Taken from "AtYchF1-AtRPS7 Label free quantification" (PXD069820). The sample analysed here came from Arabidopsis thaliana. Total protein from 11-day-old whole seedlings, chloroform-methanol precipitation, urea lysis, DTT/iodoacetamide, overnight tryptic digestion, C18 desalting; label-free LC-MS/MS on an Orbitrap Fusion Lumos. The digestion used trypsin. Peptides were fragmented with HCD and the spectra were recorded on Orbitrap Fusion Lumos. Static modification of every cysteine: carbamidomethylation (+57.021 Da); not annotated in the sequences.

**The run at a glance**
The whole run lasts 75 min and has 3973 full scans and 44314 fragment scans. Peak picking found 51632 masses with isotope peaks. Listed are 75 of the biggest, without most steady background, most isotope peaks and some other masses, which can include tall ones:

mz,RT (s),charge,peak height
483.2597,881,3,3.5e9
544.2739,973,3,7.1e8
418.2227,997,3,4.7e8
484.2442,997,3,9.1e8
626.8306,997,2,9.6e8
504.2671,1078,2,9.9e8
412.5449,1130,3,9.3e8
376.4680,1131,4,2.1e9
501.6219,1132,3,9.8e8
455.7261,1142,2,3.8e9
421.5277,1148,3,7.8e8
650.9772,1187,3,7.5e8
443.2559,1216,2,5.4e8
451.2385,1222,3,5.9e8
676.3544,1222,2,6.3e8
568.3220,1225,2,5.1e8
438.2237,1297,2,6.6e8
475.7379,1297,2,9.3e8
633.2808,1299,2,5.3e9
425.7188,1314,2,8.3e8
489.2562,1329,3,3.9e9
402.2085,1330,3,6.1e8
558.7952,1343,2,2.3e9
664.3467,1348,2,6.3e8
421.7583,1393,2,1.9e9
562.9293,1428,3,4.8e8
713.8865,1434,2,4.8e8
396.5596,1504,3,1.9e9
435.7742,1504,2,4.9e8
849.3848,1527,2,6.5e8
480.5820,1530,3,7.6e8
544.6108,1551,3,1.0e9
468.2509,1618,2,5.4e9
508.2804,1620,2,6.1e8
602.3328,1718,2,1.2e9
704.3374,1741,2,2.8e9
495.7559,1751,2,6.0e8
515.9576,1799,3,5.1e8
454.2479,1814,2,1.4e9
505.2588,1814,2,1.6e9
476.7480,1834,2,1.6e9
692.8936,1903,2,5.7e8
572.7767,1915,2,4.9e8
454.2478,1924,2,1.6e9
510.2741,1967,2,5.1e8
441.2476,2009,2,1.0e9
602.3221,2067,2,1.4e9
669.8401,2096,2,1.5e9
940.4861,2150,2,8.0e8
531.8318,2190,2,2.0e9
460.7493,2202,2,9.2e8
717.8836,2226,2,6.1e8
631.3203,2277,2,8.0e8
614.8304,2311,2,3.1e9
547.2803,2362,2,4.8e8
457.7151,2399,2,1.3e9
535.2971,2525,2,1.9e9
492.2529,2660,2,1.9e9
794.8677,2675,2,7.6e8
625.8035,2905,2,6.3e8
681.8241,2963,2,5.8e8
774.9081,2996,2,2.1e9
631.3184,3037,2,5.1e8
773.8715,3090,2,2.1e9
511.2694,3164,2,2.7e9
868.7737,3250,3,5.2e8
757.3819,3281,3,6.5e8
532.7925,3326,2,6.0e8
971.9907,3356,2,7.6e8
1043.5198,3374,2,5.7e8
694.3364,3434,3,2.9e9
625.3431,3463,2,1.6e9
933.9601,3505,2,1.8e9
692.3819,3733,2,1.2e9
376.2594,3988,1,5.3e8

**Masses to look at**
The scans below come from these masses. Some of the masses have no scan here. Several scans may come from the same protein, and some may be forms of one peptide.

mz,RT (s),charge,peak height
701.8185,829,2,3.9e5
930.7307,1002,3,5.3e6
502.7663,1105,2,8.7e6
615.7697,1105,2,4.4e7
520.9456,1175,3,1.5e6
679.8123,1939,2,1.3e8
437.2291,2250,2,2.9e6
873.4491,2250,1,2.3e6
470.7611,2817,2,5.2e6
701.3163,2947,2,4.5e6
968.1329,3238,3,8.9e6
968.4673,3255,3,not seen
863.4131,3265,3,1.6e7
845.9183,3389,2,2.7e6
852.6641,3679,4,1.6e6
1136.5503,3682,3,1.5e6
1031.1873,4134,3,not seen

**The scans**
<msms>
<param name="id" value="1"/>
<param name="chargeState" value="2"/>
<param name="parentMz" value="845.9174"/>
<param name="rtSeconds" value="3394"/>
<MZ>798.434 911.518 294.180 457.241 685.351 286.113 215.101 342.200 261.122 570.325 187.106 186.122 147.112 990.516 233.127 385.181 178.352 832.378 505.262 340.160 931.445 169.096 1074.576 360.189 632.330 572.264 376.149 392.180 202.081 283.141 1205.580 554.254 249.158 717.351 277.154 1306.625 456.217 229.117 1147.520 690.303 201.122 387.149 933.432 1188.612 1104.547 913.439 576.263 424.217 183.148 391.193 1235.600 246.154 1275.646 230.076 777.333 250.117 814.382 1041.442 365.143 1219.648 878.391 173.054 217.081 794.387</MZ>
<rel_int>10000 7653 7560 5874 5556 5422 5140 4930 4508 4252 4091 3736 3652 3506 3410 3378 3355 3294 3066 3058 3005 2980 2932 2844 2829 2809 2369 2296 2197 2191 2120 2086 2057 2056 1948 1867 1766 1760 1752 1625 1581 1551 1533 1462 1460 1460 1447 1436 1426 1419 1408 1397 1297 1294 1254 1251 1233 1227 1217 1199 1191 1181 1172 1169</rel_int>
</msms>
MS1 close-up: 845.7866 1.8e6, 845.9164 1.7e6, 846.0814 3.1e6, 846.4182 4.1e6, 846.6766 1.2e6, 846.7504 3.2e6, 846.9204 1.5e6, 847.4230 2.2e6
Top candidate: (+43.01)-NQVAMNPVNTVFDAK - 0.40
Fragment annotation: 147.11 y(1), 201.12 y(2)-NH3, 286.11 b(2), 385.18 b(3), 456.22 b(4), 990.52 y(9), 1235.60 y(11)

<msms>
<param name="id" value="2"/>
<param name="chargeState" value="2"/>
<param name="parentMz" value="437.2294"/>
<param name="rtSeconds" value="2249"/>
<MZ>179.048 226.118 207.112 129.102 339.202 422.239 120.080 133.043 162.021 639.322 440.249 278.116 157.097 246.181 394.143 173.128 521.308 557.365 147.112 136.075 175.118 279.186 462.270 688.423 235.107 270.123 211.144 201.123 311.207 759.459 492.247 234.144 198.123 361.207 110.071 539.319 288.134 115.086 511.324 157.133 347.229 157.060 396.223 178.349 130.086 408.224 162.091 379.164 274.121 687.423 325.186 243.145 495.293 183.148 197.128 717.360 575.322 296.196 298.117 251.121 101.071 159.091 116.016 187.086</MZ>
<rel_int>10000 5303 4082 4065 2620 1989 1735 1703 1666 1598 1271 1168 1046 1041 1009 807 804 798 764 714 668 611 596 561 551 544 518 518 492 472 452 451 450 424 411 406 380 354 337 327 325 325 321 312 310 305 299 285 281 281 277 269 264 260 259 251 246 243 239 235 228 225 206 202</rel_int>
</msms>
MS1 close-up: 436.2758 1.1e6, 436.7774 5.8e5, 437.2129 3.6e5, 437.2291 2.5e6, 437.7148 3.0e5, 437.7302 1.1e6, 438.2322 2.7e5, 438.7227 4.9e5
Top candidate: GVPQITVC - 0.98
Fragment annotation: 101.07 immonium Q, 129.10 a(2), 133.04 immonium C(cam), 157.10 b(2), 179.05 y(1), 278.12 y(2), 325.19 VPQ internal, 339.20 PQI internal, 379.16 y(3), 440.25 PQIT internal, 492.25 y(4), 495.29 b(5), 539.32 PQITV internal, 717.36 y(6)

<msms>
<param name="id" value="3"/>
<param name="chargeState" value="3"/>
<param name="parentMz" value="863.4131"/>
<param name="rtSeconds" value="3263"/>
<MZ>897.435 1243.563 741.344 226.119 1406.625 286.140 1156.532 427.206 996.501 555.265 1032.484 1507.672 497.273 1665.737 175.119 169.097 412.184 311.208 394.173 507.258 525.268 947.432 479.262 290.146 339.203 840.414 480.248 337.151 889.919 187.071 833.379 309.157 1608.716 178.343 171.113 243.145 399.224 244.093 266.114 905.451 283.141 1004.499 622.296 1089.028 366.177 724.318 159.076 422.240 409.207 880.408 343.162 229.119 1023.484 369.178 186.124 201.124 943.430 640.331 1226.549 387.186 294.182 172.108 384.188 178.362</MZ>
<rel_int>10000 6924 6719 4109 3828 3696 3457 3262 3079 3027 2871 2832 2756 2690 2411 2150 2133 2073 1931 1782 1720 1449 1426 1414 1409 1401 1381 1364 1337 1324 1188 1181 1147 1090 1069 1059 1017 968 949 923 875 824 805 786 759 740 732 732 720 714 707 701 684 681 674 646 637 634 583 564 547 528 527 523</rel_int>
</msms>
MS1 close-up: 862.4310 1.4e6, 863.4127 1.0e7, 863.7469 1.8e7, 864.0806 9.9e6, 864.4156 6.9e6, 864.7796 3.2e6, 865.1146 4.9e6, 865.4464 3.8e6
Top candidate: GEGPAIGIDLGTTYSCVGVWQHDR - 0.99
Fragment annotation: 159.08 a(2), 169.10 PA internal, 171.11 IG internal, 175.12 y(1), 187.07 b(2), 201.12 ID-CO internal, 226.12 GPA internal, 229.12 ID internal, 244.09 b(3), 286.14 GID internal, 290.15 y(2), 339.20 GPAI internal, 384.19 a(5), 387.19 DLGT internal, 394.17 b(5)-H2O, 399.22 IGID internal, 412.18 b(5), 427.21 y(3), 497.27 a(6), 507.26 b(6)-H2O, 525.27 b(6), 555.27 y(4), 724.32 y(5)-NH3, 741.34 y(5), 833.38 y(14)++, 840.41 y(6), 880.41 y(7)-NH3, 889.92 y(15)++, 897.44 y(7), 947.43 y(16)++, 996.50 y(8), 1023.48 y(18)-H2O++, 1032.48 y(18)++, 1089.03 y(19)++, 1156.53 y(9), 1226.55 y(10)-NH3, 1243.56 y(10), 1406.63 y(11), 1507.67 y(12), 1608.72 y(13), 1665.74 y(14)

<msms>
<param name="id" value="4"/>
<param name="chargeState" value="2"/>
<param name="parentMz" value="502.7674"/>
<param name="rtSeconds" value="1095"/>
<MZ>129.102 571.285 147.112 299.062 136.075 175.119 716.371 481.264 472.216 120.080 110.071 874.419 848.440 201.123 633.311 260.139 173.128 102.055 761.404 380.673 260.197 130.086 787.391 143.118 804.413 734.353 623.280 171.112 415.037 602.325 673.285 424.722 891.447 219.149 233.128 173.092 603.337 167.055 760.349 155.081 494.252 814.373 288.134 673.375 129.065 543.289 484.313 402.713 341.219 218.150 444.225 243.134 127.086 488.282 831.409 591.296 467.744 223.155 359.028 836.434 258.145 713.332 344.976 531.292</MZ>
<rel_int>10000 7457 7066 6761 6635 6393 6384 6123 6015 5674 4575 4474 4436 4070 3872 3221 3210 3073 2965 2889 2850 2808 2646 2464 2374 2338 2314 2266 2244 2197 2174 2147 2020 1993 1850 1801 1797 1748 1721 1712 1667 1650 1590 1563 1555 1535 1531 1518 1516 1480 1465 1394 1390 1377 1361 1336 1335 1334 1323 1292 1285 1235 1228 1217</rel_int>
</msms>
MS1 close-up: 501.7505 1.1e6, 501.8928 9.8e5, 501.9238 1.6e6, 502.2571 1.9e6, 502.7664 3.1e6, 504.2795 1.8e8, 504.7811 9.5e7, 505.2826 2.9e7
Top candidate: (+43.01)-LSKDEIEK - 0.50 or LSK(+43.01)DEIEK - 0.35
Fragment annotation for the first candidate: 102.06 immonium E, 129.10 a(1), 130.09 y(1)-NH3, 147.11 y(1), 258.15 y(2)-H2O, 424.72 y(7)++, 494.25 precursor-NH3++, 633.31 y(5), 761.40 y(6), 831.41 y(7)-NH3, 848.44 y(7)

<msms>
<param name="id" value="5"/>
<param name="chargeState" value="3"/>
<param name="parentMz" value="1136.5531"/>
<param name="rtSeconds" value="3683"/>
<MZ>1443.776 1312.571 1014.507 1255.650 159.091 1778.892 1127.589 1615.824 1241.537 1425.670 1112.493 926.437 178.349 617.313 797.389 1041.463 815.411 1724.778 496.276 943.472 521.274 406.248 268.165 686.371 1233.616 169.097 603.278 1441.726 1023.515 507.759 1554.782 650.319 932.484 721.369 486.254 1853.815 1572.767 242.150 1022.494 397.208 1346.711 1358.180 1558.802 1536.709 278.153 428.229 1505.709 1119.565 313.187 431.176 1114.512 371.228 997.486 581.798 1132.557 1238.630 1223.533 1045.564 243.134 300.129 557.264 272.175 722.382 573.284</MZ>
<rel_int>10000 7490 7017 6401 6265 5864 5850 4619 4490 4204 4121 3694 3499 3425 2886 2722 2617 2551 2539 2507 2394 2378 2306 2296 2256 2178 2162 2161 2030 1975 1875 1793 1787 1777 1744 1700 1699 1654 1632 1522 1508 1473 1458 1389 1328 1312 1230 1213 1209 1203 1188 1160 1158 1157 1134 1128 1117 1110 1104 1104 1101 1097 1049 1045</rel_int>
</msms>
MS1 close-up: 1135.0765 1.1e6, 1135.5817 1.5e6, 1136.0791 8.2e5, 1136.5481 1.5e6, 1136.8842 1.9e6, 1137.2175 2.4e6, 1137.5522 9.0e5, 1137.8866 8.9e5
Top candidate: KIEDSIEQAIQWLEGNQLAEADEFEDKMK - 0.99
Fragment annotation: 159.09 immonium W, 242.15 IQ internal, 243.13 IE internal, 278.15 y(2), 300.13 GNQ internal, 313.19 QAI internal, 371.23 b(3), 406.25 y(3), 428.23 IQW internal, 486.25 b(4), 507.76 b(9)++, 521.27 y(4), 573.28 b(5), 650.32 y(5), 686.37 b(6), 721.37 b(12)++, 797.39 y(6), 815.41 b(7), 926.44 y(7), 943.47 b(8), 997.49 b(9)-NH3, 1014.51 b(9), 1041.46 y(8), 1112.49 y(9), 1127.59 b(10), 1223.53 y(10)-H2O, 1238.63 b(11)-NH3, 1241.54 y(10), 1255.65 b(11), 1312.57 y(11), 1425.67 y(12), 1441.73 b(12), 1724.78 y(15), 1853.82 y(16)

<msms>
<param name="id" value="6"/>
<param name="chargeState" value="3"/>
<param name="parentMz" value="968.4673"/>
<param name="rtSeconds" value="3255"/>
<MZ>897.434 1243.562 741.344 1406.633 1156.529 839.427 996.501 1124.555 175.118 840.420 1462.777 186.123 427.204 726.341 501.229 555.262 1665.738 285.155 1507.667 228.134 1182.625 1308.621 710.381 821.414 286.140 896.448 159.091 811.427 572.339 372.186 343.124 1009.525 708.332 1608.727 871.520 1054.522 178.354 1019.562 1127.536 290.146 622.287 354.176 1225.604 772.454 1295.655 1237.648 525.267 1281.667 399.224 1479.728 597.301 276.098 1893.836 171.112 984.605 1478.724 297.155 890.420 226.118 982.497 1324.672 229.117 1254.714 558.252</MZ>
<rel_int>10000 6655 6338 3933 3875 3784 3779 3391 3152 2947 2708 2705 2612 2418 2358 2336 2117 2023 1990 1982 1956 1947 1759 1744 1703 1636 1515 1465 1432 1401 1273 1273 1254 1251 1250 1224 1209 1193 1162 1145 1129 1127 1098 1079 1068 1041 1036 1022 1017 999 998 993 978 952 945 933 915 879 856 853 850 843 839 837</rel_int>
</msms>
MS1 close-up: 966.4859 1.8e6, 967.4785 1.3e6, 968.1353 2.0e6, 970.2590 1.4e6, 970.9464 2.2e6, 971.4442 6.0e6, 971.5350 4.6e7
Top candidate: SGK(+43.01)GEGPAIGIDLGTTYSCVGVWQHDR - 0.45 or (+43.01)-SGKGEGPAIGIDLGTTYSCVGVWQHDR - 0.40
Fragment annotation for the first candidate: 159.09 immonium W, 171.11 IG internal, 175.12 y(1), 226.12 GPA internal, 229.12 ID internal, 286.14 GID internal, 290.15 y(2), 399.22 IGID internal, 427.20 y(3), 555.26 y(4), 622.29 y(10)++, 741.34 y(5), 840.42 b(9), 897.43 b(10), 996.50 y(8), 1124.56 y(20)++, 1156.53 y(9), 1243.56 y(10), 1295.66 b(14), 1406.63 y(11), 1479.73 b(16)-H2O, 1507.67 y(12), 1608.73 y(13), 1665.74 y(14), 1893.84 y(16)

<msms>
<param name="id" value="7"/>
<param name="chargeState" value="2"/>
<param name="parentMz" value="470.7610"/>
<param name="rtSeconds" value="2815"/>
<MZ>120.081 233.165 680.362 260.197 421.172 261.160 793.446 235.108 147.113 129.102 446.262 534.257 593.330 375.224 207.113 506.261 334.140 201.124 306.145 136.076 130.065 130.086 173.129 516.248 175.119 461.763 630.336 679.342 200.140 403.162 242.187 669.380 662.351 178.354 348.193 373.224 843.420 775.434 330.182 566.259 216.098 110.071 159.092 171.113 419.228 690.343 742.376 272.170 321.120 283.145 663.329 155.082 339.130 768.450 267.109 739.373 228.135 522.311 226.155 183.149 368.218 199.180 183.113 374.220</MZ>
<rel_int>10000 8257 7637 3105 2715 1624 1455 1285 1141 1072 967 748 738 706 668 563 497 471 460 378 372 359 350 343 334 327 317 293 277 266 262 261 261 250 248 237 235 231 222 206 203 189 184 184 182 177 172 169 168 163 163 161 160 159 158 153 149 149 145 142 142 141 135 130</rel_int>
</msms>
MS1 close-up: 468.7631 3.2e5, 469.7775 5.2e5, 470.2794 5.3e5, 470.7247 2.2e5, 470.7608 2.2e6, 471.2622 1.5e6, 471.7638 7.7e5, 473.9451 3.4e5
Top candidate: FLSFADIK - 0.99
Fragment annotation: 120.08 immonium F, 129.10 y(1)-H2O, 130.09 y(1)-NH3, 147.11 y(1), 173.13 LS-CO internal, 183.11 LS-H2O internal, 201.12 LS internal, 207.11 SF-CO internal, 233.17 a(2), 235.11 SF internal, 242.19 y(2)-H2O, 260.20 y(2), 261.16 b(2), 306.15 SFA internal, 330.18 b(3)-H2O, 334.14 FAD internal, 348.19 b(3), 375.22 y(3), 419.23 LSFA internal, 421.17 SFAD internal, 446.26 y(4), 593.33 y(5), 662.35 y(6)-H2O, 663.33 y(6)-NH3, 680.36 y(6), 775.43 y(7)-H2O, 793.45 y(7)

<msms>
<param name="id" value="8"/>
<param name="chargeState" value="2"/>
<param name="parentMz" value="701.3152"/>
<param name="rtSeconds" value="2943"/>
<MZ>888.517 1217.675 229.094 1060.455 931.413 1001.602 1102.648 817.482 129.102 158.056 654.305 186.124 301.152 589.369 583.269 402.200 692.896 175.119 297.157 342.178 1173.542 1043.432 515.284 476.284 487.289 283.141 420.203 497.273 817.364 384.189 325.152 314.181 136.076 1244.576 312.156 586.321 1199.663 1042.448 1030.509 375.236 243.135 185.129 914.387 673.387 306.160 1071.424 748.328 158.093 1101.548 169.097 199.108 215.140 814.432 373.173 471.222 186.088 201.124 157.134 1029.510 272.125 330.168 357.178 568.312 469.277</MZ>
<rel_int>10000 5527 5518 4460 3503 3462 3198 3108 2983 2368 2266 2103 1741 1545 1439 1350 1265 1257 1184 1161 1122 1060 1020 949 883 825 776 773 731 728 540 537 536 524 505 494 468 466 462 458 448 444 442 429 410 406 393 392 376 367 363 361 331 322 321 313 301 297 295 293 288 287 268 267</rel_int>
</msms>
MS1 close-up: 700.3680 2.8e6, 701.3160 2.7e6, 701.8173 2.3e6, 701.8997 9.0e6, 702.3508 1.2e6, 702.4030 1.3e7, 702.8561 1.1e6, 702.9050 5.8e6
Top candidate: (+43.01)-NALENYAYNMR - 0.85
Fragment annotation: 136.08 immonium Y, 158.06 b(1), 158.09 y(1)-NH3, 175.12 y(1), 229.09 b(2), 306.16 y(2), 314.18 a(3), 325.15 b(3)-NH3, 342.18 b(3), 357.18 LEN internal, 420.20 y(3), 471.22 b(4), 583.27 y(4), 654.31 y(5), 748.33 b(6), 817.36 y(6), 914.39 y(7)-NH3, 931.41 y(7), 1042.45 y(8)-H2O, 1043.43 y(8)-NH3, 1060.46 y(8), 1173.54 y(9), 1244.58 y(10)

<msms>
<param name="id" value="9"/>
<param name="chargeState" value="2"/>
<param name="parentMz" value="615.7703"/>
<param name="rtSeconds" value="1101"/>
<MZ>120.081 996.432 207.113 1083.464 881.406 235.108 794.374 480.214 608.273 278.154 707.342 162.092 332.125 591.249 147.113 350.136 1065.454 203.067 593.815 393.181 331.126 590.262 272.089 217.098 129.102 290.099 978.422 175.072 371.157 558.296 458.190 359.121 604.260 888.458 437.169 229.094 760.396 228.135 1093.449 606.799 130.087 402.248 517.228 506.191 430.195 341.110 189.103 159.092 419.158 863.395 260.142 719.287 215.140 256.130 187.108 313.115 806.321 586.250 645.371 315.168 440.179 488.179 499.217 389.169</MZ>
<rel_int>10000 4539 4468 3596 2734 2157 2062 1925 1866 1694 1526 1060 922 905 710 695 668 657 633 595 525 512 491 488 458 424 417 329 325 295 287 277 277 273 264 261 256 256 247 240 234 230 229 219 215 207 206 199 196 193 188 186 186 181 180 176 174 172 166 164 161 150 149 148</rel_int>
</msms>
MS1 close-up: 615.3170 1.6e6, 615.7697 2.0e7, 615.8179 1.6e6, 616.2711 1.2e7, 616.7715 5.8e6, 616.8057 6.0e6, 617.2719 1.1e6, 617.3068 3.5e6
Top candidate: FSDSSVQSDMK - 0.99
Fragment annotation: 120.08 immonium F, 129.10 y(1)-H2O, 130.09 y(1)-NH3, 147.11 y(1), 175.07 SS internal, 187.11 SV internal, 203.07 SD internal, 207.11 a(2), 217.10 b(2)-H2O, 228.14 VQ internal, 235.11 b(2), 260.14 y(2)-H2O, 272.09 SDS-H2O internal, 278.15 y(2), 290.10 SDS internal, 313.12 QSD-H2O internal, 315.17 SVQ internal, 331.13 QSD internal, 332.13 b(3)-H2O, 350.14 b(3), 389.17 DSSV internal, 393.18 y(3), 419.16 b(4)-H2O, 430.20 VQSD internal, 437.17 b(4), 480.21 y(4), 506.19 b(5)-H2O, 590.26 y(5)-H2O, 591.25 y(5)-NH3, 608.27 y(5), 707.34 y(6), 794.37 y(7), 863.40 y(8)-H2O, 881.41 y(8), 978.42 y(9)-H2O, 996.43 y(9), 1065.45 y(10)-H2O, 1083.46 y(10)

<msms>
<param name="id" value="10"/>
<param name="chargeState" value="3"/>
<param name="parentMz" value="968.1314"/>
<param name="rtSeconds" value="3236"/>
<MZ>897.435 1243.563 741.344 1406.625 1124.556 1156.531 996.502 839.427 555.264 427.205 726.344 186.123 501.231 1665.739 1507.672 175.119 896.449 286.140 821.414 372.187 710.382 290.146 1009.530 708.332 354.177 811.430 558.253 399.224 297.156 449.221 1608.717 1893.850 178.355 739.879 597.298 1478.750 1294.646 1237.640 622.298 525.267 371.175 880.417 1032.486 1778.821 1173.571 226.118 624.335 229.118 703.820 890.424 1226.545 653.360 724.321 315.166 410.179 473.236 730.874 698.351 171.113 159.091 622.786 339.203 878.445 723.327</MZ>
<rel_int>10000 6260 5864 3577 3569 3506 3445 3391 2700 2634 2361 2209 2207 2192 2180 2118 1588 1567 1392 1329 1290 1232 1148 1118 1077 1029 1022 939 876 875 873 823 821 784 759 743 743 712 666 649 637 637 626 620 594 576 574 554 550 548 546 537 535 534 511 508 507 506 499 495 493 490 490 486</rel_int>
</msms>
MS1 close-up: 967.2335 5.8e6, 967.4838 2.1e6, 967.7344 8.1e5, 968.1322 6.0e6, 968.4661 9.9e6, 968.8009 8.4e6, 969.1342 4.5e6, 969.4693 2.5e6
Compared with scan 3, this peptide measures about 314.15 Da heavier. Shared peaks include that scan's y(8), y(9), y(10), y(11), y(12), y(13), y(14) and y(18)++. Moved by the same mass: scan 3's b(2) to 501.23 (b(5) here), b(3) to 558.25 (b(6) here), b(5) to 726.34 (b(8) here), b(6) to 839.43 (b(9) here).
Top candidate: (+42.01)-SGKGEGPAIGIDLGTTYSCVGVWQHDR - 0.99
Fragment annotation: 159.09 immonium W, 171.11 IG internal, 175.12 y(1), 186.12 GK internal, 226.12 GPA internal, 229.12 ID internal, 286.14 GID internal, 290.15 y(2), 297.16 b(3)-H2O, 315.17 b(3), 339.20 GPAI internal, 354.18 b(4)-H2O, 371.18 y(5)++, 372.19 b(4), 399.22 IGID internal, 410.18 y(3)-NH3, 427.21 y(3), 449.22 y(7)++, 473.24 a(5), 501.23 b(5), 555.26 y(4), 558.25 b(6), 698.35 b(15)++, 703.82 y(11)++, 708.33 b(8)-H2O, 723.33 y(5)-H2O, 724.32 y(5)-NH3, 726.34 b(8), 739.88 b(16)-H2O++, 741.34 y(5), 811.43 a(9), 821.41 b(9)-H2O, 839.43 b(9), 878.45 b(10)-H2O, 896.45 b(10), 897.44 y(7), 996.50 y(8), 1009.53 b(11), 1032.49 y(18)++, 1124.56 b(12), 1156.53 y(9), 1226.55 y(10)-NH3, 1237.64 b(13), 1243.56 y(10), 1406.63 y(11), 1478.75 b(16)-H2O, 1507.67 y(12), 1608.72 y(13), 1665.74 y(14), 1778.82 y(15), 1893.85 y(16)

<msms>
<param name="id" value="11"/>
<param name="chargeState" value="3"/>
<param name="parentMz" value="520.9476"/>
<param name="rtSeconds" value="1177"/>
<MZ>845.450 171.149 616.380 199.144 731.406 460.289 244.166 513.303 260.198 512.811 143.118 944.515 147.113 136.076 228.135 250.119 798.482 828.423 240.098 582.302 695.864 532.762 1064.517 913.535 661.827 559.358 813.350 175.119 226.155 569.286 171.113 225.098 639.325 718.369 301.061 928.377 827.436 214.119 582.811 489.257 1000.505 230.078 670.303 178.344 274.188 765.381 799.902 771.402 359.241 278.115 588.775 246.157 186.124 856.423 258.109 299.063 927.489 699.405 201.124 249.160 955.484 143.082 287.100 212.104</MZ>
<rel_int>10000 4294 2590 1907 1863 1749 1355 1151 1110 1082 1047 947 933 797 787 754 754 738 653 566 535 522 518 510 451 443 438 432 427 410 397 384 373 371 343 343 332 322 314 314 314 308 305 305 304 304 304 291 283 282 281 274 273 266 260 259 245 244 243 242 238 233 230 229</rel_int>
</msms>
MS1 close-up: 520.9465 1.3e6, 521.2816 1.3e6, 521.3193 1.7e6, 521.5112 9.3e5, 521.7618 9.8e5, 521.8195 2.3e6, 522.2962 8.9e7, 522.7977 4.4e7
Top candidate: GILNVSAEDKTTGQK - 0.65
Fragment annotation: 143.12 a(2), 147.11 y(1), 171.11 b(2), 489.26 y(9)++, 532.76 y(10)++, 582.30 y(11)++, 639.33 y(12)++, 695.86 y(13)++, 1064.52 y(10)

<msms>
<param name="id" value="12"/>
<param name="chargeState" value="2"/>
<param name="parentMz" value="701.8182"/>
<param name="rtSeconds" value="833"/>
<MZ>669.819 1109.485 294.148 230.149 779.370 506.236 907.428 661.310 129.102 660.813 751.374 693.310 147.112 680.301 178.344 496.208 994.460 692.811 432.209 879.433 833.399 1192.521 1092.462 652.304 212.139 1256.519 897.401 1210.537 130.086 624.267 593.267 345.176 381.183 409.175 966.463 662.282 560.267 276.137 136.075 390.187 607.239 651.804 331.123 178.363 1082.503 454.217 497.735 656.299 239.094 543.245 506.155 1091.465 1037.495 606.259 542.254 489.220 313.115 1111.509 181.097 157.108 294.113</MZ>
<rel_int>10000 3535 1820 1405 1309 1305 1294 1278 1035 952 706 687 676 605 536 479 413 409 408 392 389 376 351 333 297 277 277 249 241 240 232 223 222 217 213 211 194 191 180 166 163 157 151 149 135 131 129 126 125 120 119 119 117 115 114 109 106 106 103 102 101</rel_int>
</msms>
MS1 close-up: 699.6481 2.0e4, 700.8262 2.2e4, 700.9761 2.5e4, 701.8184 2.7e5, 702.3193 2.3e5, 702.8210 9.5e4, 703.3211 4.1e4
Top candidate: RFSDSSVQSDM(+15.99)K - 0.99
Fragment annotation: 129.10 y(1)-H2O, 130.09 y(1)-NH3, 147.11 y(1), 230.15 y(2)-CH4SO, 276.14 y(2)-H2O, 294.15 y(2), 313.12 QSD-H2O internal, 331.12 QSD internal, 345.18 y(3)-CH4SO, 381.18 b(7)-H2O++, 390.19 b(7)++, 409.18 y(3), 432.21 y(4)-CH4SO, 454.22 b(8)++, 489.22 b(9)-NH3++, 496.21 y(4), 497.74 b(9)++, 506.24 b(4), 560.27 y(5)-CH4SO, 593.27 b(5), 606.26 y(5)-H2O, 607.24 y(5)-NH3, 624.27 y(5), 652.30 a(6), 662.28 b(6)-H2O, 669.82 precursor-CH4SO++, 680.30 b(6), 692.81 precursor-H2O++, 693.31 precursor-NH3++, 751.37 a(7), 779.37 b(7), 833.40 y(8)-CH4SO, 879.43 a(8), 897.40 y(8), 907.43 b(8), 966.46 a(9), 994.46 b(9), 1091.47 b(10)-H2O, 1092.46 b(10)-NH3, 1109.49 b(10), 1192.52 b(11)-CH4SO, 1256.52 b(11)

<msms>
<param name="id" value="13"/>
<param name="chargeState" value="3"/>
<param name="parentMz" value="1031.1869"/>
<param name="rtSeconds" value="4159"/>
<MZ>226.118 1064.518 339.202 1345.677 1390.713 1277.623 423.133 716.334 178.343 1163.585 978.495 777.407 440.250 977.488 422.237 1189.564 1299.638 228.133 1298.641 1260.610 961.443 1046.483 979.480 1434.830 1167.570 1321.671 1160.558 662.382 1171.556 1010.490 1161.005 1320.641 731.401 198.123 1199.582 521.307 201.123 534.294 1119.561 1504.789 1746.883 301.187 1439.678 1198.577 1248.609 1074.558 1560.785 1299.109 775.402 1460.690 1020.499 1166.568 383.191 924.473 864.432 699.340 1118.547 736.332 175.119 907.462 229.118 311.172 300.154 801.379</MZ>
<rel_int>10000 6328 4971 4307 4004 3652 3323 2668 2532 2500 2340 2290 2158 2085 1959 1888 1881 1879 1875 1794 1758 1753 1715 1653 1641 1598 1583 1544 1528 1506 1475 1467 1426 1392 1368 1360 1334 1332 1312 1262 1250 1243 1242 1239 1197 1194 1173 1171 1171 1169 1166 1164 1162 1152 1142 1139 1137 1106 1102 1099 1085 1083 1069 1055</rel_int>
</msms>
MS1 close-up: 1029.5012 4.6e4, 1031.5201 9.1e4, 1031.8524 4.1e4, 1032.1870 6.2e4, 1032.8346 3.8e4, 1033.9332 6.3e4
Top candidate: GVPQITVCFDIDANGILNVSAEDKTTGQK as its M+1 isotope - 0.85
Fragment annotation: 300.15 IDA internal, 339.20 PQI internal, 423.13 CFD internal, 440.25 PQIT internal, 534.29 y(5), 662.38 y(6), 777.41 y(7), 977.49 y(9), 978.50 y(19)-H2O++, 1064.52 y(10), 1118.55 y(21)++, 1163.59 y(11), 1189.56 y(22)-H2O++, 1198.58 y(22)++, 1260.61 y(12)-NH3, 1277.62 y(12), 1298.64 y(24)++, 1320.64 b(25)-H2O++, 1390.71 y(13)

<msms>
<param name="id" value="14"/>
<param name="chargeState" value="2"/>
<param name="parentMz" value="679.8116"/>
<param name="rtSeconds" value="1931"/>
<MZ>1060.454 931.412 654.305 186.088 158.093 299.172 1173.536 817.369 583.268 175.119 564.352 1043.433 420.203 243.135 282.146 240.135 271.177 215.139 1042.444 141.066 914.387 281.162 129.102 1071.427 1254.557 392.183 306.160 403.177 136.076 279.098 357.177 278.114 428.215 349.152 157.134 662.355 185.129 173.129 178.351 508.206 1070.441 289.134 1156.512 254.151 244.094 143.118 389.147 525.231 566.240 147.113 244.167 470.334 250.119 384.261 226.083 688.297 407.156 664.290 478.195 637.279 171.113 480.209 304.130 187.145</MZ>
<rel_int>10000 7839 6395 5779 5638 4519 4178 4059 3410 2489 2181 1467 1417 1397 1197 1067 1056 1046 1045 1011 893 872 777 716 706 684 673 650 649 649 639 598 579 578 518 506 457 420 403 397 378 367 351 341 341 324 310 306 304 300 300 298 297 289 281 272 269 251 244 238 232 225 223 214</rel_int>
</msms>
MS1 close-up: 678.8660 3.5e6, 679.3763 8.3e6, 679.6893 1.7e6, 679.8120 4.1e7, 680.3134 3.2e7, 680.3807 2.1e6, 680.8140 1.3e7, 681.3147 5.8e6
Against scan 8, the neutral mass is about 43.01 Da lighter. The peaks in common include scan 8's y(2), y(3), y(4), y(5), y(6), y(7), y(8) and y(9). Shifted by that mass: scan 8's b(2) to 186.09, b(3) to 299.17, b(4) to 428.22.
Top candidate: NALENYAYNMR - 0.99
Fragment annotation: 136.08 immonium Y, 157.13 AL-CO internal, 158.09 a(2), 175.12 y(1), 185.13 AL internal, 186.09 b(2), 215.14 LE-CO internal, 226.08 EN-H2O internal, 243.14 LE internal, 244.09 EN internal, 250.12 NY-CO internal, 271.18 a(3), 278.11 NY internal, 281.16 b(3)-H2O, 282.15 b(3)-NH3, 289.13 y(2)-NH3, 299.17 b(3), 306.16 y(2), 349.15 NYA internal, 357.18 LEN internal, 389.15 ENY-H2O internal, 403.18 y(3)-NH3, 407.16 ENY internal, 420.20 y(3), 428.22 b(4), 478.20 ENYA internal, 525.23 b(5)-NH3, 566.24 y(4)-NH3, 583.27 y(4), 637.28 y(5)-NH3, 654.31 y(5), 688.30 b(6)-NH3, 817.37 y(6), 914.39 y(7)-NH3, 931.41 y(7), 1042.44 y(8)-H2O, 1043.43 y(8)-NH3, 1060.45 y(8), 1156.51 y(9)-NH3, 1173.54 y(9)

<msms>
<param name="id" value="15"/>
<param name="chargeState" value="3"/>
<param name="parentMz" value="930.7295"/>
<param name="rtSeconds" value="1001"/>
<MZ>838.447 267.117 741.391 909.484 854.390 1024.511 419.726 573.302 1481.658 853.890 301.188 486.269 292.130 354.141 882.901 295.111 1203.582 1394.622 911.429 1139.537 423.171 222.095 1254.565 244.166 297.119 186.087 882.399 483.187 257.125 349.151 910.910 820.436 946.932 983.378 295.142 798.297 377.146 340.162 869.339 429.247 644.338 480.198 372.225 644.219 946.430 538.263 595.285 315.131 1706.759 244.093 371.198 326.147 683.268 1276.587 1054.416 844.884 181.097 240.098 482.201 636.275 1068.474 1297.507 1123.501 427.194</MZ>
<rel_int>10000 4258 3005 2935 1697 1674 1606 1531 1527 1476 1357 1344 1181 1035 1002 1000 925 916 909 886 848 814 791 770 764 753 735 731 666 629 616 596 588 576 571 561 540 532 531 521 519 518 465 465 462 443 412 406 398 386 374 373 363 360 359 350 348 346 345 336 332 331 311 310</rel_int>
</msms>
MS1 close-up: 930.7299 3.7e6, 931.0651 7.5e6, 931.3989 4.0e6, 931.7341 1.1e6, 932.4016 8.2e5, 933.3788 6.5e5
Top candidate: not identified

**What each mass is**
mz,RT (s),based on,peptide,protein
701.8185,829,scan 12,RFSDSSVQSDM(+15.99)K,HSP70-1
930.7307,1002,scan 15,unlabelled,-
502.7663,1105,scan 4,(+43.01)-LSKDEIEK (site uncertain),HSP70-1 (or a close relative)
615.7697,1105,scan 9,FSDSSVQSDMK,HSP70-1
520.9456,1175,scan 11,GILNVSAEDKTTGQK (uncertain),"HSP70-1 (or a close relative), if the peptide is right"
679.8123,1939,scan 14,NALENYAYNMR,HSP70-1 (or a close relative)
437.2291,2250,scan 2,GVPQITVC,HSP70-1 (or a close relative)
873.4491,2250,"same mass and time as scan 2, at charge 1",GVPQITVC,HSP70-1 (or a close relative)
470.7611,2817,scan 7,FLSFADIK,MATH domain-containing protein (A0A654EPE4)
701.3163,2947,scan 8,(+43.01)-NALENYAYNMR,HSP70-1 (or a close relative)
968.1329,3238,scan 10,(+42.01)-SGKGEGPAIGIDLGTTYSCVGVWQHDR,HSP70-1
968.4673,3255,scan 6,SGK(+43.01)GEGPAIGIDLGTTYSCVGVWQHDR (site uncertain),HSP70-1
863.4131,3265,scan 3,GEGPAIGIDLGTTYSCVGVWQHDR,HSP70-1 (or a close relative)
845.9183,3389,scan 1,(+43.01)-NQVAMNPVNTVFDAK (only a guess),"HSP70-1 (or a close relative), if the peptide is right"
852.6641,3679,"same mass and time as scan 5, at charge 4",KIEDSIEQAIQWLEGNQLAEADEFEDKMK,HSP70-1
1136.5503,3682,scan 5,KIEDSIEQAIQWLEGNQLAEADEFEDKMK,HSP70-1
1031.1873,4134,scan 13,GVPQITVCFDIDANGILNVSAEDKTTGQK as its M+1 isotope,HSP70-1 (or a close relative)

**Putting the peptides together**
- Scans 2, 3, 4, 5, 6, 8, 9, 10, 12, 13 and 14: 9 peptides of Heat shock 70 kDa protein 1 (HSP70-1, P22953). These scans cover residues 2-28, 80-91, 476-504, 516-523, 546-556 and 575-603 of its 651 residues. 5 of the peptides could also come from a close relative. Scans 1 and 11 may belong here too.